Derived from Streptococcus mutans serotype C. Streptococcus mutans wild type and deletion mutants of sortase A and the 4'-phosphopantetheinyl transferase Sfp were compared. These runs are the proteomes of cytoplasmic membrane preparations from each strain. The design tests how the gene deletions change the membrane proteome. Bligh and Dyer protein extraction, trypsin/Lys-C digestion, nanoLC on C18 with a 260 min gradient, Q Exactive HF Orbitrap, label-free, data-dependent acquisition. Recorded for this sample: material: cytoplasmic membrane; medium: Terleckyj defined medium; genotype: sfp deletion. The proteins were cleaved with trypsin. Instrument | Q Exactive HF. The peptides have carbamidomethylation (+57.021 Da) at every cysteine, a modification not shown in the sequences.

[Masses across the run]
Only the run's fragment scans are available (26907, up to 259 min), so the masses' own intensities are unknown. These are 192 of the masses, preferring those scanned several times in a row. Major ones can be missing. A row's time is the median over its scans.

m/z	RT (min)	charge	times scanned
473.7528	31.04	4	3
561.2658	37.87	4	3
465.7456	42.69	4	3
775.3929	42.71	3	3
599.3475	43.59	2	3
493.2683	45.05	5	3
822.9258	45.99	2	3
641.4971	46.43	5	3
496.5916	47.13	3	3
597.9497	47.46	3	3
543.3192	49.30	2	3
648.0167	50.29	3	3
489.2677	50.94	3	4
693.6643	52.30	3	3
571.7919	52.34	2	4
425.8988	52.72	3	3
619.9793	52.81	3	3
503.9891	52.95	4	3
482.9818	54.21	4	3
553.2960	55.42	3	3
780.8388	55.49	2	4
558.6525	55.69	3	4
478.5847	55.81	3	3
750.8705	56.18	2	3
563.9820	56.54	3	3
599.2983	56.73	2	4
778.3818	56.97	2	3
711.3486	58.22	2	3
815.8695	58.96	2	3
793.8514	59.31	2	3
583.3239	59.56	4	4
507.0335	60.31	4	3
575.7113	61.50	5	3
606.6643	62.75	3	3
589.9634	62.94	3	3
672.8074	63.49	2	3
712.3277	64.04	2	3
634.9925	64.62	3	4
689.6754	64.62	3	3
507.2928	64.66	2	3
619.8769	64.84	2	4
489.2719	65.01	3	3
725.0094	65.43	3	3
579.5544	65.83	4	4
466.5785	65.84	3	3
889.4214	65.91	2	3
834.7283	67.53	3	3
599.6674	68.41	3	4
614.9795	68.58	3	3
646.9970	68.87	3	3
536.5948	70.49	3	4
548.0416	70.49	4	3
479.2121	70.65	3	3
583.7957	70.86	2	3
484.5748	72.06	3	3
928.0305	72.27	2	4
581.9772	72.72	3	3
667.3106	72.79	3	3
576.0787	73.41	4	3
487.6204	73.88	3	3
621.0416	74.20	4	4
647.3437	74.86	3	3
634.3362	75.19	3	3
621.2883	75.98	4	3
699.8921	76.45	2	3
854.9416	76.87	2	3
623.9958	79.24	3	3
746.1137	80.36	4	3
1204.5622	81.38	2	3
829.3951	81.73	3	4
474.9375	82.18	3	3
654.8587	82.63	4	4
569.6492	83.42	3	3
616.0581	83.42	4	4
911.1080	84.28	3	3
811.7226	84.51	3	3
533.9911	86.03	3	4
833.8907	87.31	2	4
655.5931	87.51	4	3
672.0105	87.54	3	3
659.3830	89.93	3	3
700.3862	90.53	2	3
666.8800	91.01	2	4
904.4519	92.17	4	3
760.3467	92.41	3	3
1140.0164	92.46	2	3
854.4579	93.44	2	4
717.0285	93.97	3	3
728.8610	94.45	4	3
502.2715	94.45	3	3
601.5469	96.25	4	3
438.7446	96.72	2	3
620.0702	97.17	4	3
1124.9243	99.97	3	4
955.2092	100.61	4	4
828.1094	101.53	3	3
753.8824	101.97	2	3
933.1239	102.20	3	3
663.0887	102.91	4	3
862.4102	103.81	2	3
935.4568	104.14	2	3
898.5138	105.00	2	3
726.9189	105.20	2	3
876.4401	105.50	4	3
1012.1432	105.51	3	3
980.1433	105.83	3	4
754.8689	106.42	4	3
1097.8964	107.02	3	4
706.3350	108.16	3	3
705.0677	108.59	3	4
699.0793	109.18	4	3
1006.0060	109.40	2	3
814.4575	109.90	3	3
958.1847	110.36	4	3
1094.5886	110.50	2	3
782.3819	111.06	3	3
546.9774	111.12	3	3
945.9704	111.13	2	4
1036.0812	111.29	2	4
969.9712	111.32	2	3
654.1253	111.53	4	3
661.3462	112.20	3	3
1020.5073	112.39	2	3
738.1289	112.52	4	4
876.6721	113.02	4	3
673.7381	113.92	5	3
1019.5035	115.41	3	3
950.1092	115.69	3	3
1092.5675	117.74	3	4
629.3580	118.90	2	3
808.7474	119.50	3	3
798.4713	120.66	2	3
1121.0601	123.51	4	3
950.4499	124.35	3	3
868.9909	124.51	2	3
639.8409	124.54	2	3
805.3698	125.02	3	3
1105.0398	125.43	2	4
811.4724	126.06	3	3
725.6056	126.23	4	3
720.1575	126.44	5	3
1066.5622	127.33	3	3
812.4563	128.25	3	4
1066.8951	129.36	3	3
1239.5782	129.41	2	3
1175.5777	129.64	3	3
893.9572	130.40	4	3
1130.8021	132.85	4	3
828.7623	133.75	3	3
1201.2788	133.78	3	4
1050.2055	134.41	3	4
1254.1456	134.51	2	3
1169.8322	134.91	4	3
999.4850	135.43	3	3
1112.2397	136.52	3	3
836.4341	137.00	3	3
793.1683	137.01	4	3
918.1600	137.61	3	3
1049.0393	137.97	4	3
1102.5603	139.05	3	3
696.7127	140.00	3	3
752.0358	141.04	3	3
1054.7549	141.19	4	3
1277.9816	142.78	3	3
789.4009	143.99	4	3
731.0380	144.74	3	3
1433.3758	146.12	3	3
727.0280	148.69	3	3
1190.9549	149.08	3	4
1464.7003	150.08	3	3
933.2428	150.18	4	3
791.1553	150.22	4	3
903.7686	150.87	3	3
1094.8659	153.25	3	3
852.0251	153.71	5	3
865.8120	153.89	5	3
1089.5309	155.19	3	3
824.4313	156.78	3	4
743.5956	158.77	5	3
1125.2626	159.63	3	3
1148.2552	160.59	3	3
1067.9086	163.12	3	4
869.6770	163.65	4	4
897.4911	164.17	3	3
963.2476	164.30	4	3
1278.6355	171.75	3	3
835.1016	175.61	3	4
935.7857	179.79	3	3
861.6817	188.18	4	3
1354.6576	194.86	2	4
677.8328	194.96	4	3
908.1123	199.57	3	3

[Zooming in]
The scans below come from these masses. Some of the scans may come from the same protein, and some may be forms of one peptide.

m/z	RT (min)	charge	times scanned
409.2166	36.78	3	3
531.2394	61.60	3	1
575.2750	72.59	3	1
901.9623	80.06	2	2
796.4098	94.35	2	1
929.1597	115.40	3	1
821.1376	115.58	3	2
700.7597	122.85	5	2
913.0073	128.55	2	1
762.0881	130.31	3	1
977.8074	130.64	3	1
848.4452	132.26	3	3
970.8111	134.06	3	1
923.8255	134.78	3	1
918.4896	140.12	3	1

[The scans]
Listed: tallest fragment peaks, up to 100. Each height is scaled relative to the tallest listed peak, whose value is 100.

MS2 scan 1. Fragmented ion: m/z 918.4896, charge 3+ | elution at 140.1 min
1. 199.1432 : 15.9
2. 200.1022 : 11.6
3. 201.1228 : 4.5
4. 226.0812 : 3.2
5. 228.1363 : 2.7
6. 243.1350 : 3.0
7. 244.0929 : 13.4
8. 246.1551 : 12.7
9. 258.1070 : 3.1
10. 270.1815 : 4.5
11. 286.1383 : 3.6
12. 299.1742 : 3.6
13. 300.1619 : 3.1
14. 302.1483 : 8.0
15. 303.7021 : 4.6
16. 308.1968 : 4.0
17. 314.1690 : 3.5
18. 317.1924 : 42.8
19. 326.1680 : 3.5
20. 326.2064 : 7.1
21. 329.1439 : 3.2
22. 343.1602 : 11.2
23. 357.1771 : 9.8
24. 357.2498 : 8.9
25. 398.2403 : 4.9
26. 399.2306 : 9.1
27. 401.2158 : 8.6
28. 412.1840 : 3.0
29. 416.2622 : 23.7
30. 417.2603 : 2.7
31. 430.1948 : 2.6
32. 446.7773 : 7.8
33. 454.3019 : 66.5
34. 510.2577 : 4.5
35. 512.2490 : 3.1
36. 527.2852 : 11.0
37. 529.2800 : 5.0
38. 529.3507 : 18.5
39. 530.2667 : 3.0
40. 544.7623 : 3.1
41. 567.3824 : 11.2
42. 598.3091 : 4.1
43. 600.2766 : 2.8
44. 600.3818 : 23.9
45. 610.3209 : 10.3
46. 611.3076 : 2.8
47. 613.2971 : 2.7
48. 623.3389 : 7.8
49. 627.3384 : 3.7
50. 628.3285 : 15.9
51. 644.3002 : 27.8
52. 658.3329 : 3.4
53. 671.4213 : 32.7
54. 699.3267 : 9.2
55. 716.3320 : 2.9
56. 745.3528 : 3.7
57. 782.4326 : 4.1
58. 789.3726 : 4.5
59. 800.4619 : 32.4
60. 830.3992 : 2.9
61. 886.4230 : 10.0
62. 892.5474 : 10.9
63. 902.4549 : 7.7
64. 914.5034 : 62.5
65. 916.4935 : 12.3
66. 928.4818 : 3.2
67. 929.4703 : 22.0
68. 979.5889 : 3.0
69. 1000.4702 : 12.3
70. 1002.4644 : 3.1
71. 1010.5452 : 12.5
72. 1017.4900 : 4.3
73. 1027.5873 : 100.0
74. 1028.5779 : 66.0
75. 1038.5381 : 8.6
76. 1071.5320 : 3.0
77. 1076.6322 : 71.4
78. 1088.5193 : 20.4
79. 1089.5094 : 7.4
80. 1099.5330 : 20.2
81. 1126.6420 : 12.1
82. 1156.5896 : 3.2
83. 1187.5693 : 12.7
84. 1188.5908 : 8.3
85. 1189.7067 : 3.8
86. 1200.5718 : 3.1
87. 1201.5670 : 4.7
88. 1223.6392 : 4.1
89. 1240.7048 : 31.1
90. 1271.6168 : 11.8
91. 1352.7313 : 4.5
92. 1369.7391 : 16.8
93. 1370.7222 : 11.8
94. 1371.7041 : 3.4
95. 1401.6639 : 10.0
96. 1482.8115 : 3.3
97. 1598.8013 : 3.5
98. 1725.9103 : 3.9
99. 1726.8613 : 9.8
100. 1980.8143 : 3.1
Suggested sequence: NKGVQMMLDAVVDYLPSPLDIPPIK
Confidence: 0.99
Protein: Elongation factor G (fusA, Q8DVV4)
Annotated peaks: 286.1383: internal DAV, 300.1619: b3, 308.1968: internal IPP, 314.1690: internal VVD, 326.1680: internal PLD, 357.2498: y3, 399.2306: b4, 446.7773: y8^2, 454.3019: y4, 510.2577: b5-NH3, 527.2852: b5, 544.7623: b10^2, 567.3824: y5, 623.3389: internal PSPLDI, 658.3329: b6, 789.3726: b7, 830.3992: b15-H2O^2, 892.5474: y8, 902.4549: b8, 979.5889: y9, 1000.4702: b9-NH3, 1017.4900: b9, 1076.6322: y10, 1088.5193: b10, 1187.5693: b11, 1189.7067: y11, 1401.6639: b13
Probable co-eluting peptide: VVAQQTPGFVGADLENVLNEAALVAAR (3+, m/z 918.16): 199.1432: b2, 246.1551: y2, 270.1815: b3, 317.1924: y3, 398.2403: b4, 416.2622: y4, 600.3818: y6, 671.4213: y7, 800.4619: y8, 914.5034: y9, 928.4818: b9, 1027.5873: y10, 1240.7048: y12, 1369.7391: y13, 1725.9103: y17

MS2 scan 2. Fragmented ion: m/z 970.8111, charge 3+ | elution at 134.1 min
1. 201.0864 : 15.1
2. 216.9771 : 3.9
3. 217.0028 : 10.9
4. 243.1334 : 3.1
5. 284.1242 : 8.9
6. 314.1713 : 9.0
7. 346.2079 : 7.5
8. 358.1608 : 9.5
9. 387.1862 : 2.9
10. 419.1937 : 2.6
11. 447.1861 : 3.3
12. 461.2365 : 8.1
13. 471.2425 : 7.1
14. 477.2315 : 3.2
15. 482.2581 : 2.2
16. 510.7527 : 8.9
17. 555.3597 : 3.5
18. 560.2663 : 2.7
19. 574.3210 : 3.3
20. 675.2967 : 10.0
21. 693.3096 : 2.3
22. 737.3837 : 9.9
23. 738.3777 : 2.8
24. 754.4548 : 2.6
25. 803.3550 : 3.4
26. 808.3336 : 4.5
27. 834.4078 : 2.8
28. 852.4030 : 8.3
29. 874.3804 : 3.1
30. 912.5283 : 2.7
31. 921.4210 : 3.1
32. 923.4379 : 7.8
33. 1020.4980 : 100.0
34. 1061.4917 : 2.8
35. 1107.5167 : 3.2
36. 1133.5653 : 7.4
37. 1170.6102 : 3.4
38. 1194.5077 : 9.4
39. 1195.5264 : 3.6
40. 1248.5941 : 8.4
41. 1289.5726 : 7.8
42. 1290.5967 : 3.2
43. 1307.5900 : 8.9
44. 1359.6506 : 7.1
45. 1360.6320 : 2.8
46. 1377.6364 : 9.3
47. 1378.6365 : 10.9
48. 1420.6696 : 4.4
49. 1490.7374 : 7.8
Suggested sequence: AEIYTN(+0.98)DLGTDILIEDIPADYLDQAK
Confidence: 0.99
Protein: Elongation factor G (fusA, Q8DVV4)
Annotated peaks: 201.0864: b2, 243.1334: internal EI, 284.1242: internal PAD, 314.1713: b3, 346.2079: y3, 358.1608: internal IED, 387.1862: internal DLGT, 447.1861: internal PADY, 461.2365: y4, 471.2425: internal LIED, 477.2315: b4, 510.7527: y9^2, 560.2663: b5-H2O, 574.3210: y5, 675.2967: b6-H2O, 693.3096: b6, 737.3837: y6, 808.3336: b7, 834.4078: y7-H2O, 852.4030: y7, 921.4210: b8, 923.4379: y8, 1020.4980: y9, 1061.4917: b10-H2O, 1133.5653: y10, 1194.5077: b11, 1248.5941: y11, 1289.5726: b12-H2O, 1290.5967: b12-NH3, 1307.5900: b12, 1359.6506: y12-H2O, 1360.6320: y12-NH3, 1377.6364: y12, 1378.6365: y12 isotope, 1420.6696: b13, 1490.7374: y13

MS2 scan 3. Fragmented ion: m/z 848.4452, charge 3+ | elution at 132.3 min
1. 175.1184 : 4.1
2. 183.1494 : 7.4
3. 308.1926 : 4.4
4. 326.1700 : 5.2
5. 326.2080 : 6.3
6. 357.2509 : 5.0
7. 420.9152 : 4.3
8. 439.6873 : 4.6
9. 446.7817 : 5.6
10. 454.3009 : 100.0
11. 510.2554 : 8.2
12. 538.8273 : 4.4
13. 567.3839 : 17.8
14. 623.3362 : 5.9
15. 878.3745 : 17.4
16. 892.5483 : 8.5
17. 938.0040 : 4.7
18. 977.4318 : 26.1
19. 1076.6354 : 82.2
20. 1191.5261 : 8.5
Compared with scan 1, the neutral mass is about 210.13 Da lighter. The peaks in common include that scan's y3, y4, y5, y8, y8^2 and y10. Moved by the same mass: that scan's b10 to 878.3745 (b8 here), b11 to 977.4318 (b9 here), b13 to 1191.5261 (b11 here).
Suggested sequence: GVQM(+15.99)M(+15.99)LDAVVDYLPSPLDIPPIK
Confidence: 0.90
Protein: Elongation factor G (fusA, Q8DVV4)
Annotated peaks: 326.1700: internal PLD, 357.2509: y3, 446.7817: y8^2, 454.3009: y4, 510.2554: internal PSPLD, 538.8273: y10^2, 567.3839: y5, 623.3362: internal PSPLDI, 878.3745: b8, 892.5483: y8, 977.4318: b9, 1076.6354: y10, 1191.5261: b11

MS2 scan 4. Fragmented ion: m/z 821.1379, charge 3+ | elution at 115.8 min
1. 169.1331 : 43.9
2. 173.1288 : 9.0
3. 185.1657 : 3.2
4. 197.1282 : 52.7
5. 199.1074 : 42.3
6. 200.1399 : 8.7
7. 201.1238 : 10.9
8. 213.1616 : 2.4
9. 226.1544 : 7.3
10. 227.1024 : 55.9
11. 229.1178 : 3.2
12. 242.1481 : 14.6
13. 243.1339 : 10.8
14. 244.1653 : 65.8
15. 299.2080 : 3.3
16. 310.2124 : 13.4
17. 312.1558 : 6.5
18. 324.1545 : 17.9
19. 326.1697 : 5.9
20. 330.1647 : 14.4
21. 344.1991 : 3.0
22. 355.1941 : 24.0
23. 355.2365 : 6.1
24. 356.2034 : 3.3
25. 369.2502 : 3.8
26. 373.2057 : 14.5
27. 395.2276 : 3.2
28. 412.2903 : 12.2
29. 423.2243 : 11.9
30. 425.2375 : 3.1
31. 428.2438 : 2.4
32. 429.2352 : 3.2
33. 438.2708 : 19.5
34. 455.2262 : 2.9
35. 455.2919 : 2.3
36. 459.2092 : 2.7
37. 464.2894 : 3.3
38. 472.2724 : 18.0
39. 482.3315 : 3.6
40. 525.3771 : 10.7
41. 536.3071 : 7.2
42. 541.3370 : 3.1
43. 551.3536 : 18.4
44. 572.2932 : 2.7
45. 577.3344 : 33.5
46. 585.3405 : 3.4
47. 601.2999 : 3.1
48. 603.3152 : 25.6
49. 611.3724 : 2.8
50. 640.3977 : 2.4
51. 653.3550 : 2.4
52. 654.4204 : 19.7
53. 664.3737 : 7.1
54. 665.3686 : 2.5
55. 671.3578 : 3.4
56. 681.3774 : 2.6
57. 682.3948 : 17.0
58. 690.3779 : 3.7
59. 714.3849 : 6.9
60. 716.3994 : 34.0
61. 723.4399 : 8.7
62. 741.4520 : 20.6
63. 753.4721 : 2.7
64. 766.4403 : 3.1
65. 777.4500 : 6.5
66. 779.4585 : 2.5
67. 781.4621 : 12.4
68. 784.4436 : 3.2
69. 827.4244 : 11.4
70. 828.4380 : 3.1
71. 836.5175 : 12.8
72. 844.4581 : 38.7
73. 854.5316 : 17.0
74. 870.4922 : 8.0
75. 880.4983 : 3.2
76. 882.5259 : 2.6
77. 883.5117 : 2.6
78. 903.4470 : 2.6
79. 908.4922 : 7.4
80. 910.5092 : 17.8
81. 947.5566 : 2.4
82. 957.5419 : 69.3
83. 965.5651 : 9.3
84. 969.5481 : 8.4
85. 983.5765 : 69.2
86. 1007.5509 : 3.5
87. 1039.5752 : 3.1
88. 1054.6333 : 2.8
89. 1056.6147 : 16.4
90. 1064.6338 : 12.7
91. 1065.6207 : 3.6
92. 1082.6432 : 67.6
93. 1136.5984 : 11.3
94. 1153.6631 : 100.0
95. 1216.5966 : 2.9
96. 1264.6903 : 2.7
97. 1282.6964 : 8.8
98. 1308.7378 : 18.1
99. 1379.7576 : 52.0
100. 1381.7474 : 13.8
Suggested sequence: AKVILESIEVPEPVIQLMVEPK
Confidence: 0.99
Protein: Elongation factor G (fusA, Q8DVV4)
Annotated peaks: 169.1331: internal VP-CO, 173.1288: internal SI-CO, 185.1657: internal VI-CO, 197.1282: internal VP, 199.1074: internal PE-CO, 200.1399: b2, 201.1238: internal SI, 213.1616: internal VI, 226.1544: y2-H2O, 227.1024: internal PE, 229.1178: internal EV, 242.1481: internal IQ, 243.1339: internal LE, 244.1653: y2, 299.2080: b3, 310.2124: internal PVI, 312.1558: internal LES-H2O, 324.1545: internal PEP, 326.1697: internal EVP, 330.1647: internal LES, 344.1991: internal LMV, 355.1941: y3-H2O, 373.2057: y3, 412.2903: b4, 423.2243: internal VPEP, 429.2352: internal SIEV, 438.2708: internal PVIQ, 459.2092: internal ESIE, 472.2724: y4, 525.3771: b5, 536.3071: internal PEPVI, 551.3536: internal PVIQL, 577.3344: y10^2, 603.3152: y5, 654.4204: b6, 681.3774: y12-H2O^2, 682.3948: internal PVIQLM, 690.3779: y12^2, 716.3994: y6, 723.4399: b7-H2O, 741.4520: b7, 827.4244: y7-NH3, 836.5175: b8-H2O, 844.4581: y7, 854.5316: b8, 957.5419: y8, 965.5651: b9-H2O, 983.5765: b9, 1039.5752: y9-NH3, 1056.6147: y9, 1064.6338: b10-H2O, 1065.6207: b10-NH3, 1082.6432: b10, 1153.6631: y10, 1264.6903: y11-H2O, 1282.6964: y11, 1308.7378: b12, 1379.7576: y12

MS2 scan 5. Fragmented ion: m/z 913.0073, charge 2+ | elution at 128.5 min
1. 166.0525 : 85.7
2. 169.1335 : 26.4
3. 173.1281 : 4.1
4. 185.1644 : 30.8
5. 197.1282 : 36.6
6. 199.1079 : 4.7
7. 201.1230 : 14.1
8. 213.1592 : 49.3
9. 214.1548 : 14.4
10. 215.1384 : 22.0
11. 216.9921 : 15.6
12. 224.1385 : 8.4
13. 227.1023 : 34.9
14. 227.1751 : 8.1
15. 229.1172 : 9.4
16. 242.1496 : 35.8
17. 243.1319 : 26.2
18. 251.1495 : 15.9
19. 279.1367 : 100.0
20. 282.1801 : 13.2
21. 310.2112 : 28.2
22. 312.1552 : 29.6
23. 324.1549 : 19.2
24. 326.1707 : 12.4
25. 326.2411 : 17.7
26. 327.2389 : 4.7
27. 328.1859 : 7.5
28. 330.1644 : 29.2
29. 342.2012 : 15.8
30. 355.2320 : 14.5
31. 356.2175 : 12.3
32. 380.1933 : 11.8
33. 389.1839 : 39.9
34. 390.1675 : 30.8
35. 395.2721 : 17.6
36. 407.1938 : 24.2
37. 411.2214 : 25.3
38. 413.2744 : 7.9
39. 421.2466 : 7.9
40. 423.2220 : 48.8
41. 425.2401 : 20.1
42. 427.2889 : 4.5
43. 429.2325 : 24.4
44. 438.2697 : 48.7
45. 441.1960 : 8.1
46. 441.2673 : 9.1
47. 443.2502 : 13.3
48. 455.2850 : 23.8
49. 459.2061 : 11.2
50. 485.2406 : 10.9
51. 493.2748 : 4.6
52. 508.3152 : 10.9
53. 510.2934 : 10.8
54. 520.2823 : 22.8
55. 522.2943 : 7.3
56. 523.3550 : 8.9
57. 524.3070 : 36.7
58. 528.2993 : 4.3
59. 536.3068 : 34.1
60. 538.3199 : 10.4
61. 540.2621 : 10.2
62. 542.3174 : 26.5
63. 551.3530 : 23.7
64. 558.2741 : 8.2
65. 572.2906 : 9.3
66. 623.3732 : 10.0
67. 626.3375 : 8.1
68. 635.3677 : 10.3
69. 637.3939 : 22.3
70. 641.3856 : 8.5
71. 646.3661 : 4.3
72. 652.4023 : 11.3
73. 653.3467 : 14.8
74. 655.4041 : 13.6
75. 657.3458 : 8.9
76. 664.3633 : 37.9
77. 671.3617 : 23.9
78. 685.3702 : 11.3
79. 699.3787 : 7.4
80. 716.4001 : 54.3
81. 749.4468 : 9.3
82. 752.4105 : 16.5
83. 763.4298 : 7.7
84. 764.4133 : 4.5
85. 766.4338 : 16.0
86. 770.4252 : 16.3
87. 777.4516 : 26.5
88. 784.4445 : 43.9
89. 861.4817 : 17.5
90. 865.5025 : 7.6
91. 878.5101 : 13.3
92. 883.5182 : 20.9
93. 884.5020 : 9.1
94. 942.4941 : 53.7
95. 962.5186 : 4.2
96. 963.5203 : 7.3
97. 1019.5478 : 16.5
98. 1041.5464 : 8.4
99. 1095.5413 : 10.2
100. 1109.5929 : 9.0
Suggested sequence: VILESIEVPEPVIQLM(+15.99)
Confidence: 0.99
Protein: Elongation factor G (fusA, Q8DVV4)
Annotated peaks: 166.0525: y1, 185.1644: a2, 213.1592: b2, 215.1384: y2-CH4SO, 279.1367: y2, 310.2112: internal PVI, 312.1552: internal LES-H2O, 324.1549: internal PEP, 326.1707: internal EVP, 326.2411: b3, 330.1644: internal LES, 342.2012: internal IEV, 355.2320: internal IQL, 356.2175: internal ILE, 389.1839: y3-H2O, 390.1675: y3-NH3, 407.1938: y3, 423.2220: internal VPEP, 427.2889: a4, 429.2325: internal SIEV, 438.2697: internal PVIQ, 443.2502: internal ILES, 455.2850: b4, 459.2061: internal ESIE, 520.2823: y4, 524.3070: b5-H2O, 536.3068: internal PEPVI, 542.3174: b5, 551.3530: internal PVIQL, 637.3939: b6-H2O, 652.4023: y6-CH4SO, 655.4041: b6, 664.3633: internal PEPVIQ, 699.3787: y6-NH3, 716.4001: y6, 766.4338: b7-H2O, 784.4445: b7, 865.5025: b8-H2O, 883.5182: b8, 942.4941: y8, 1109.5929: b10

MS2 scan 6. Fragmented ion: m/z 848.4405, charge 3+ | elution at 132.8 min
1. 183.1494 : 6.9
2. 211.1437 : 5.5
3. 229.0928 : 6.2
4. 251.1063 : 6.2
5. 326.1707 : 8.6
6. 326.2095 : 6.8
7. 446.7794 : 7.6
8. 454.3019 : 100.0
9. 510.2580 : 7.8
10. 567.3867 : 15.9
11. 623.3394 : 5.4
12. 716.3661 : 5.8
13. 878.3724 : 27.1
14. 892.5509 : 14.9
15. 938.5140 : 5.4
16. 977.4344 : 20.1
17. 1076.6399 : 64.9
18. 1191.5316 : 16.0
Same precursor as scan 3. Recurring here: scan 3's b8, b9, b11, y4, y5, y8, y8^2 and y10.
Suggested sequence: GVQM(+15.99)M(+15.99)LDAVVDYLPSPLDIPPIK
Confidence: 0.90
Protein: Elongation factor G (fusA, Q8DVV4)
Annotated peaks: 183.1494: internal LP-CO, 211.1437: internal LP, 326.1707: internal PLD, 446.7794: y8^2, 454.3019: y4, 510.2580: internal PSPLD, 567.3867: y5, 623.3394: internal PSPLDI, 878.3724: b8, 892.5509: y8, 977.4344: b9, 1076.6399: y10, 1191.5316: b11

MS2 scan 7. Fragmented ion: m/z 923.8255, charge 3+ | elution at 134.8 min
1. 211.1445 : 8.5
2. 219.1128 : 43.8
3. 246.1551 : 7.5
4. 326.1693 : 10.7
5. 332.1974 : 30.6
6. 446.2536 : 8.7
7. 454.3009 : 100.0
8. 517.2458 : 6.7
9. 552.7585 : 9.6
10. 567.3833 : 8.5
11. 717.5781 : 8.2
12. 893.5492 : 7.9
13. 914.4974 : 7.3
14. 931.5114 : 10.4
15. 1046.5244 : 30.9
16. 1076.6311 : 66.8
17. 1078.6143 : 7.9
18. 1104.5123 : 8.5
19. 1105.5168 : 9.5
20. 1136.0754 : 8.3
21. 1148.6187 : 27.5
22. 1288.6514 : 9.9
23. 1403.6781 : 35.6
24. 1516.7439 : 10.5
Suggested sequence: NKGVQM(+15.99)MLDAVVDYLPSPLDIPPIK
Confidence: 0.30
Close rivals: NKGVQMM(+15.99)LDAVVDYLPSPLDIPPIK, probability 0.30
The fragments leave the site open.
Protein: Elongation factor G (fusA, Q8DVV4), if the peptide is right
Annotated peaks (best match): 211.1445: internal LP, 326.1693: internal PLD, 454.3009: y4, 517.2458: b9^2, 552.7585: b10^2, 567.3833: y5, 1076.6311: y10, 1104.5123: b10, 1105.5168: b10 isotope, 1516.7439: b14-CH4SO

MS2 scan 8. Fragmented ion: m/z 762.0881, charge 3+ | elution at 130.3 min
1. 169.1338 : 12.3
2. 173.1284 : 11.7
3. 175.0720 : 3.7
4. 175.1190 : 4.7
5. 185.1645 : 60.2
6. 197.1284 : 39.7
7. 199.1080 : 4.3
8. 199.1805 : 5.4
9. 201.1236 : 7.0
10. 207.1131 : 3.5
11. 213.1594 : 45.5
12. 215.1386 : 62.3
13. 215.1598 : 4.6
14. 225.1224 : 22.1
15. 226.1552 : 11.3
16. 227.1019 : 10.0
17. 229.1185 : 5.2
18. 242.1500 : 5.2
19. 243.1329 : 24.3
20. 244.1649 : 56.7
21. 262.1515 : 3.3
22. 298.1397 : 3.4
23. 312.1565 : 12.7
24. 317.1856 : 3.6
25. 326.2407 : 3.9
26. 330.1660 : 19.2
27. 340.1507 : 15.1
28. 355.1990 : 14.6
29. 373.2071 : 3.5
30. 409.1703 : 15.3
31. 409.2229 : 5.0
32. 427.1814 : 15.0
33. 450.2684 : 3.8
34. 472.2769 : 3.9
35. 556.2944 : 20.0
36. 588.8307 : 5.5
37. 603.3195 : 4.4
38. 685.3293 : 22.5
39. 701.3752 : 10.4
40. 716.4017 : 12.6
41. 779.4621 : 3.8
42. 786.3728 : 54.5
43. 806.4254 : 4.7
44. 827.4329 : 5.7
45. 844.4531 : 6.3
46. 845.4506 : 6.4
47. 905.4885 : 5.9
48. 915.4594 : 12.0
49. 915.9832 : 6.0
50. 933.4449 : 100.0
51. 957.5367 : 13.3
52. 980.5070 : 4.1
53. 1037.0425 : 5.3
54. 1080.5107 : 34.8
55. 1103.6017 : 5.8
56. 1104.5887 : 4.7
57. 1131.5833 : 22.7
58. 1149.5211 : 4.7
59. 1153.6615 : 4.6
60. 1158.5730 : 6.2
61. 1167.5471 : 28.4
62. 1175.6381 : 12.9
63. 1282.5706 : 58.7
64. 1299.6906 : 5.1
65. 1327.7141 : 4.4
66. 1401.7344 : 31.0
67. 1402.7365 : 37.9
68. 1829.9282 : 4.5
Relative to scan 4, the neutral mass is about 177.15 Da lighter. Shared peaks include that scan's y2, y3, y4, y5, y6, y7, y8 and y10. Moved by the same mass: scan 4's b12 to 1131.5833 (b10 here).
Suggested sequence: VILESIEVPEPVIQLMVEPK + a sodium ion in place of a proton (+21.982 Da) (site open)
Confidence: 0.90
Protein: Elongation factor G (fusA, Q8DVV4)
Annotated peaks: 185.1645: a2, 213.1594: b2, 226.1552: y2-H2O, 244.1649: y2, 312.1565: internal LES-H2O, 326.2407: b3, 330.1660: internal LES, 355.1990: y3-H2O, 373.2071: y3, 472.2769: y4, 603.3195: y5, 701.3752: y12^2, 716.4017: y6, 806.4254: y14-H2O^2, 827.4329: y7-NH3, 844.4531: y7, 845.4506: y7 isotope, 957.5367: y8, 1131.5833: b10, 1153.6615: y10, 1327.7141: b12, 1401.7344: y12, 1402.7365: y12 isotope

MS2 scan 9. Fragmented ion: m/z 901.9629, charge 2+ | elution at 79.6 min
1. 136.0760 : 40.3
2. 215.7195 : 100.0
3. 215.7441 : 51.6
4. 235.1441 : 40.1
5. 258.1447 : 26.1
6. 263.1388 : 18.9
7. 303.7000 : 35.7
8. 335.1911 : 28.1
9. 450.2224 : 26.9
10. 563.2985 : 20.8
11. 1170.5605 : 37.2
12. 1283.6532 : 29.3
Suggested sequence: VYSGILNSGSYVLN(+0.98)TSK
Confidence: 0.90
Protein: Elongation factor G (fusA, Q8DVV4)
Annotated peaks: 136.0760: imm Y, 235.1441: a2, 258.1447: internal SGI, 263.1388: b2, 335.1911: y3, 450.2224: y4, 563.2985: y5, 1170.5605: y11, 1283.6532: y12

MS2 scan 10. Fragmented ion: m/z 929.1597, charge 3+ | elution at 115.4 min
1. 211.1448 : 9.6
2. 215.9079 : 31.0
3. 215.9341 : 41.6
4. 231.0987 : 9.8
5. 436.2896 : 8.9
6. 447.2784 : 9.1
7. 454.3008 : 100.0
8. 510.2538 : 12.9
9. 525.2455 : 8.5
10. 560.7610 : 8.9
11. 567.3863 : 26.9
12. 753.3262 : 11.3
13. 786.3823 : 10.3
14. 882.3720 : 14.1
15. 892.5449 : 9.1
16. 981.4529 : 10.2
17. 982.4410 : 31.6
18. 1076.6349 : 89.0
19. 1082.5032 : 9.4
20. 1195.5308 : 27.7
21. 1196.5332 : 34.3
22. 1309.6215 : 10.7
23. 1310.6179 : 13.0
Compared with scan 1, the neutral mass is about 32.01 Da heavier. The peaks in common include that scan's y4, y5, y8 and y10. Shifted by that mass, divided by the ion's charge: scan 1's b10^2 to 560.7610.
Suggested sequence: NKGVQM(+15.99)M(+15.99)LDAVVDYLPSPLDIPPIK
Confidence: 0.90
Protein: Elongation factor G (fusA, Q8DVV4)
Annotated peaks: 211.1448: internal LP, 436.2896: y4-H2O, 454.3008: y4, 510.2538: internal PSPLD, 525.2455: b9^2, 560.7610: b10^2, 567.3863: y5, 892.5449: y8, 1076.6349: y10

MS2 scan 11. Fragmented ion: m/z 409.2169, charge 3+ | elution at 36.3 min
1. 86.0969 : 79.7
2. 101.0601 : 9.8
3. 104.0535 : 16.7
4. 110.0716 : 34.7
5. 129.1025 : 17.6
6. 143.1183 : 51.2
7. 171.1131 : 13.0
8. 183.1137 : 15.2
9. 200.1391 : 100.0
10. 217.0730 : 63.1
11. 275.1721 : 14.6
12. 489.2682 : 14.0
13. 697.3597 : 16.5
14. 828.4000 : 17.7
Suggested sequence: NIGIMAHVDAGK
Confidence: 0.90
Protein: Elongation factor G (fusA, Q8DVV4)
Annotated peaks: 86.0969: imm L/I, 104.0535: imm M, 110.0716: imm H, 129.1025: y1-H2O, 143.1183: internal IG-CO, 171.1131: internal IG, 200.1391: a2, 275.1721: y3, 489.2682: y5, 697.3597: y7, 828.4000: y8

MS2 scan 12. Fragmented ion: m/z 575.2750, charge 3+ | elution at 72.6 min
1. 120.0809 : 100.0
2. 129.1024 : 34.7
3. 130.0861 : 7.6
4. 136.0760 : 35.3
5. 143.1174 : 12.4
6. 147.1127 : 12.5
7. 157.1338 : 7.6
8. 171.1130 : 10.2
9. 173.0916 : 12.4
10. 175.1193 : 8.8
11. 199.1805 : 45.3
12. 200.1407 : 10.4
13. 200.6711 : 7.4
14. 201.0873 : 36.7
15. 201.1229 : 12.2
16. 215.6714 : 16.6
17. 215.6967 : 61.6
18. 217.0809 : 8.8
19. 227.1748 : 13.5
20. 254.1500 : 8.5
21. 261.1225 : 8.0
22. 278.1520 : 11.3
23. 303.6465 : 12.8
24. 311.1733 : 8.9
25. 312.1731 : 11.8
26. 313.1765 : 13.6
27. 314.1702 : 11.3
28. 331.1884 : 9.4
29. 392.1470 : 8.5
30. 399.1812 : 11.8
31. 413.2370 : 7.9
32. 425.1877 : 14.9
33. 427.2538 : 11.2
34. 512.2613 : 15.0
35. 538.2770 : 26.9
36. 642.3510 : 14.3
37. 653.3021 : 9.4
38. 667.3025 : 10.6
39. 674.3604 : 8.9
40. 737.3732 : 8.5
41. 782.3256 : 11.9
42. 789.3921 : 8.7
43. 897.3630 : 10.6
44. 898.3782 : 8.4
Suggested sequence: LIEAVAETDEDLM(+15.99)MK
Confidence: 0.90
Close rivals: LIEAVAETDEDLMM(+15.99)K, probability 0.10
The fragments leave the site open.
Protein: Elongation factor G (fusA, Q8DVV4)
Annotated peaks (best match): 129.1024: y1-H2O, 130.0861: y1-NH3, 147.1127: y1, 199.1805: a2, 227.1748: b2, 261.1225: y2-NH3, 278.1520: y2, 314.1702: internal IEA, 413.2370: internal IEAV, 425.1877: y3, 427.2538: b4, 538.2770: y4, 653.3021: y5, 897.3630: y7
Probable co-eluting peptide: NHFIPQAEDWEALR (3+, m/z 575.95): 175.1193: y1, 512.2613: b4, 674.3604: y5, 737.3732: b6, 789.3921: y6

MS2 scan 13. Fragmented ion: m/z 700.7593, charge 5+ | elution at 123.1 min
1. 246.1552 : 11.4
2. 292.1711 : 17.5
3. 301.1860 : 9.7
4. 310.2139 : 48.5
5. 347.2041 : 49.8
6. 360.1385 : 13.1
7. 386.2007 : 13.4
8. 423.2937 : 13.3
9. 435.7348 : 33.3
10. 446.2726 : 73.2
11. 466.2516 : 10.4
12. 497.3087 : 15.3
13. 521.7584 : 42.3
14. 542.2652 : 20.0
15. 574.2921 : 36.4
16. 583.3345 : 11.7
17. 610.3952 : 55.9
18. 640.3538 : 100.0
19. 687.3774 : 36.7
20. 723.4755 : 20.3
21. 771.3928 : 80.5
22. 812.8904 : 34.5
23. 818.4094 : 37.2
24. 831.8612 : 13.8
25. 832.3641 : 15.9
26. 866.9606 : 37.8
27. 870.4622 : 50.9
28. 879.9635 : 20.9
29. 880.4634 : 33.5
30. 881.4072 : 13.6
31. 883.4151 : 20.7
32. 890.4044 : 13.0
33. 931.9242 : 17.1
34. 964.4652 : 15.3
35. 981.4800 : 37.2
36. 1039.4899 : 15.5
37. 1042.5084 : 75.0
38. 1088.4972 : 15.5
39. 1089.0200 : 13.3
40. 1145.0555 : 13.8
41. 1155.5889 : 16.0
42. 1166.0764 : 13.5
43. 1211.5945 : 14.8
Suggested sequence: TAKPVILEPMMLVTITVPEENLGDVMGHVTAR and a calcium ion in place of two protons (+37.947 Da), position not fixed by the fragments
Confidence: 0.90
Protein: Elongation factor G (fusA, Q8DVV4)
Annotated peaks: 246.1552: y2, 292.1711: y5^2, 301.1860: b3, 310.2139: internal PVI, 347.2041: y3, 360.1385: internal PMM, 386.2007: y7^2, 423.2937: internal PVIL, 435.7348: y8^2, 446.2726: y4, 497.3087: b5, 521.7584: y10^2, 583.3345: y5, 610.3952: b6, 640.3538: y6, 723.4755: b7, 771.3928: y7, 831.8612: y15^2, 832.3641: y15^2 isotope, 870.4622: y8, 881.4072: y16^2, 883.4151: y24^3, 931.9242: y17^2, 1042.5084: y10, 1145.0555: y21^2, 1155.5889: y11

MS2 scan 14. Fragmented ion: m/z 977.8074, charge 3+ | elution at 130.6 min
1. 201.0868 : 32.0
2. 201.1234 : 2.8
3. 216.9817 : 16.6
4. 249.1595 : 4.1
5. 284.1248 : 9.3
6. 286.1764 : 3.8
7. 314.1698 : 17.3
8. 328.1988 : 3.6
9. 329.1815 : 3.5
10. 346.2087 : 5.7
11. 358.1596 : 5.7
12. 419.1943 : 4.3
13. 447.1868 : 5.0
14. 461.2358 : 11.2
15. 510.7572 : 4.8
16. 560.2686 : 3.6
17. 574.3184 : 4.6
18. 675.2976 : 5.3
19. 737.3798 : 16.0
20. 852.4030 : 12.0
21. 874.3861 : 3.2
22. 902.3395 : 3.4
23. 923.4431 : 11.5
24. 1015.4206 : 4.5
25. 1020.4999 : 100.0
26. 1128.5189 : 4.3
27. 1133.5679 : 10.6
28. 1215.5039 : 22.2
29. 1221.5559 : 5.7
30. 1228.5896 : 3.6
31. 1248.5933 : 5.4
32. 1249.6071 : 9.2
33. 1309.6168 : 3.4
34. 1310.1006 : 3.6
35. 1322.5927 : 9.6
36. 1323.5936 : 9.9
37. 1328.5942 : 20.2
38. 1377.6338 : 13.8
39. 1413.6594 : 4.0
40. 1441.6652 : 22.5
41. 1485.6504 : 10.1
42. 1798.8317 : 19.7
Against scan 2, this peptide measures about 20.99 Da heavier. Shared peaks include scan 2's y6, y7, y8, y9, y9^2, y10, y11 and y12. Moved by the same mass: that scan's b11 to 1215.5039, b12 to 1328.5942, b13 to 1441.6652.
Suggested sequence: AEIYTNDLGTDILIEDIPADYLDQAK and a sodium ion in place of a proton (+21.982 Da), position not fixed by the fragments
Confidence: 0.90
Protein: Elongation factor G (fusA, Q8DVV4)
Annotated peaks: 201.0868: b2, 201.1234: y2-NH3, 284.1248: internal PAD, 286.1764: a3, 314.1698: b3, 328.1988: y3-H2O, 329.1815: y3-NH3, 346.2087: y3, 358.1596: internal IED, 447.1868: internal PADY, 461.2358: y4, 510.7572: y9^2, 560.2686: b5-H2O, 574.3184: y5, 675.2976: b6-NH3, 737.3798: y6, 852.4030: y7, 923.4431: y8, 1020.4999: y9, 1133.5679: y10, 1215.5039: b11, 1248.5933: y11, 1309.6168: y23^2, 1328.5942: b12, 1377.6338: y12, 1441.6652: b13, 1798.8317: b16

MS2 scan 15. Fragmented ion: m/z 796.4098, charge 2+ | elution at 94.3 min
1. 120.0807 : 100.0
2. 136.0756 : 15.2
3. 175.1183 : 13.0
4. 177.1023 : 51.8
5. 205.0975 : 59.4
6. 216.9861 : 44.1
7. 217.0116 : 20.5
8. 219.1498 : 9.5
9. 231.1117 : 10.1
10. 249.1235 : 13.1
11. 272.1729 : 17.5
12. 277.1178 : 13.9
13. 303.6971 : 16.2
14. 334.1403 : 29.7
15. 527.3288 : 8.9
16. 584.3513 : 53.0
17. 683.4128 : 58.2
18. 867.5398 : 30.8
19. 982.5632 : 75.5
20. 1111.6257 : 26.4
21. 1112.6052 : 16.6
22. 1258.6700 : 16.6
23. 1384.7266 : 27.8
Suggested sequence: GFEFEN(+0.98)AIVGGVVPR
Confidence: 0.99
Protein: Elongation factor G (fusA, Q8DVV4)
Annotated peaks: 120.0807: imm F, 175.1183: y1, 177.1023: a2, 205.0975: b2, 249.1235: internal FE-CO, 272.1729: y2, 277.1178: internal FE, 334.1403: b3, 527.3288: y5, 584.3513: y6, 683.4128: y7, 867.5398: y9, 982.5632: y10, 1111.6257: y11, 1258.6700: y12

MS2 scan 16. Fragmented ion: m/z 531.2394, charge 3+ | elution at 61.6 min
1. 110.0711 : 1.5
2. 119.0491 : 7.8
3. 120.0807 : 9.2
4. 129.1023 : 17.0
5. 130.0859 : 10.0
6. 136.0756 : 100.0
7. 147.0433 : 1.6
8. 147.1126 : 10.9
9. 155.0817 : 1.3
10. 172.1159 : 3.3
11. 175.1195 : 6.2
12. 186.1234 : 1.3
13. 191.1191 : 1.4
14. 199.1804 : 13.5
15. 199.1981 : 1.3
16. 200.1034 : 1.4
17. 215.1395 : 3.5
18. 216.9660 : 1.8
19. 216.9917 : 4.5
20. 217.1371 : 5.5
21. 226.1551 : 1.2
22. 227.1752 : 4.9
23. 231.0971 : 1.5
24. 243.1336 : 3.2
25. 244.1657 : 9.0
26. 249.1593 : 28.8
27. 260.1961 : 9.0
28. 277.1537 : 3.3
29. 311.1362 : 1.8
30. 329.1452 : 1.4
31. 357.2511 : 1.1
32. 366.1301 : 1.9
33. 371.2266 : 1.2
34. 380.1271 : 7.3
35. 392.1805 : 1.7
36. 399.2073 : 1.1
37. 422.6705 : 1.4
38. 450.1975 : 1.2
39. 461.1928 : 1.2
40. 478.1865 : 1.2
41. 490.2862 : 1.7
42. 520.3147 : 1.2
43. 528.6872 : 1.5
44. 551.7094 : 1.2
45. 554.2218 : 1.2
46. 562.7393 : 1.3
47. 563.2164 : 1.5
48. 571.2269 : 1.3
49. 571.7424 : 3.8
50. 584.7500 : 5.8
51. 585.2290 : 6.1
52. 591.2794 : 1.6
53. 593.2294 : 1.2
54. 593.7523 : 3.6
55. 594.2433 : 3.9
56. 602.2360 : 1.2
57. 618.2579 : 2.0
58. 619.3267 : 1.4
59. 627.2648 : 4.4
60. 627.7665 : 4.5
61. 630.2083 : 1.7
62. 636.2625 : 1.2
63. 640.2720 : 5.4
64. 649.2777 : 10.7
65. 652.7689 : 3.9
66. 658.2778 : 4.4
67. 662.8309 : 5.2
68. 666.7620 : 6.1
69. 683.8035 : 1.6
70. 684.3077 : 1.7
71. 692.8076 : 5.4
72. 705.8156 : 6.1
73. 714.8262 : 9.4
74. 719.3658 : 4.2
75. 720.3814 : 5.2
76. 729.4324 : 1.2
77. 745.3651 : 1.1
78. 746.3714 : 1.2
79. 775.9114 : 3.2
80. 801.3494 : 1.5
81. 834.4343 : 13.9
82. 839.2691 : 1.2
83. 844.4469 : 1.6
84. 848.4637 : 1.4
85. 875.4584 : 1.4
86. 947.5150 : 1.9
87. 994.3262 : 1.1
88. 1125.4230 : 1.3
Suggested sequence: YLEGEEITETELK, carrying a calcium ion in place of two protons (+37.947 Da) at an undetermined site
Confidence: 0.90
Protein: Elongation factor G (fusA, Q8DVV4)
Annotated peaks: 129.1023: y1-H2O, 130.0859: y1-NH3, 136.0756: imm Y, 147.1126: y1, 215.1395: internal IT, 231.0971: internal TE, 243.1336: internal LE, 249.1593: a2, 260.1961: y2, 277.1537: b2, 371.2266: y3-H2O, 490.2862: y4, 584.7500: y10-H2O^2, 593.7523: y10^2, 619.3267: y5, 630.2083: b5, 649.2777: y11-H2O^2, 658.2778: y11^2, 705.8156: y12-H2O^2, 714.8262: y12^2, 720.3814: y6

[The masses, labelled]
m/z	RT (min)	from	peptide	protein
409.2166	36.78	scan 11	NIGIMAHVDAGK	fusA
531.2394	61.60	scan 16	YLEGEEITETELK plus a calcium ion in place of two protons (+37.947 Da), site not determined	fusA
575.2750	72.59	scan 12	LIEAVAETDEDLM(+15.99)MK (site uncertain)	fusA
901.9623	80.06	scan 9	VYSGILNSGSYVLN(+0.98)TSK	fusA
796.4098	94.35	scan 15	GFEFEN(+0.98)AIVGGVVPR	fusA
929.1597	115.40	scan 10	NKGVQM(+15.99)M(+15.99)LDAVVDYLPSPLDIPPIK	fusA
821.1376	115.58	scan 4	AKVILESIEVPEPVIQLMVEPK	fusA
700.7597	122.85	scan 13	TAKPVILEPMMLVTITVPEENLGDVMGHVTAR with a calcium ion in place of two protons (+37.947 Da) (unlocalised)	fusA
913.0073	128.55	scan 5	VILESIEVPEPVIQLM(+15.99)	fusA
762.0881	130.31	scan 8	VILESIEVPEPVIQLMVEPK plus a sodium ion in place of a proton (+21.982 Da), site not determined	fusA
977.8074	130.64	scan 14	AEIYTNDLGTDILIEDIPADYLDQAK with a sodium ion in place of a proton (+21.982 Da) (unlocalised)	fusA
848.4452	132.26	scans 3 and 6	GVQM(+15.99)M(+15.99)LDAVVDYLPSPLDIPPIK	fusA
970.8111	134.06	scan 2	AEIYTN(+0.98)DLGTDILIEDIPADYLDQAK	fusA
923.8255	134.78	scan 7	NKGVQM(+15.99)MLDAVVDYLPSPLDIPPIK (only a guess)	fusA, if the peptide is right
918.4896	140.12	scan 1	NKGVQMMLDAVVDYLPSPLDIPPIK	fusA

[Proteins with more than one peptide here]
- Scans 1, 2, 3, 4, 5, 6, 8, 9, 10, 11, 12, 13, 14, 15 and 16: 12 peptides of Elongation factor G (fusA, Q8DVV4). These scans cover residues 12-23, 183-208, 214-241, 264-288, 329-345, 393-414, 520-534 and 594-625 of its 693 residues. Scan 7 may belong here too.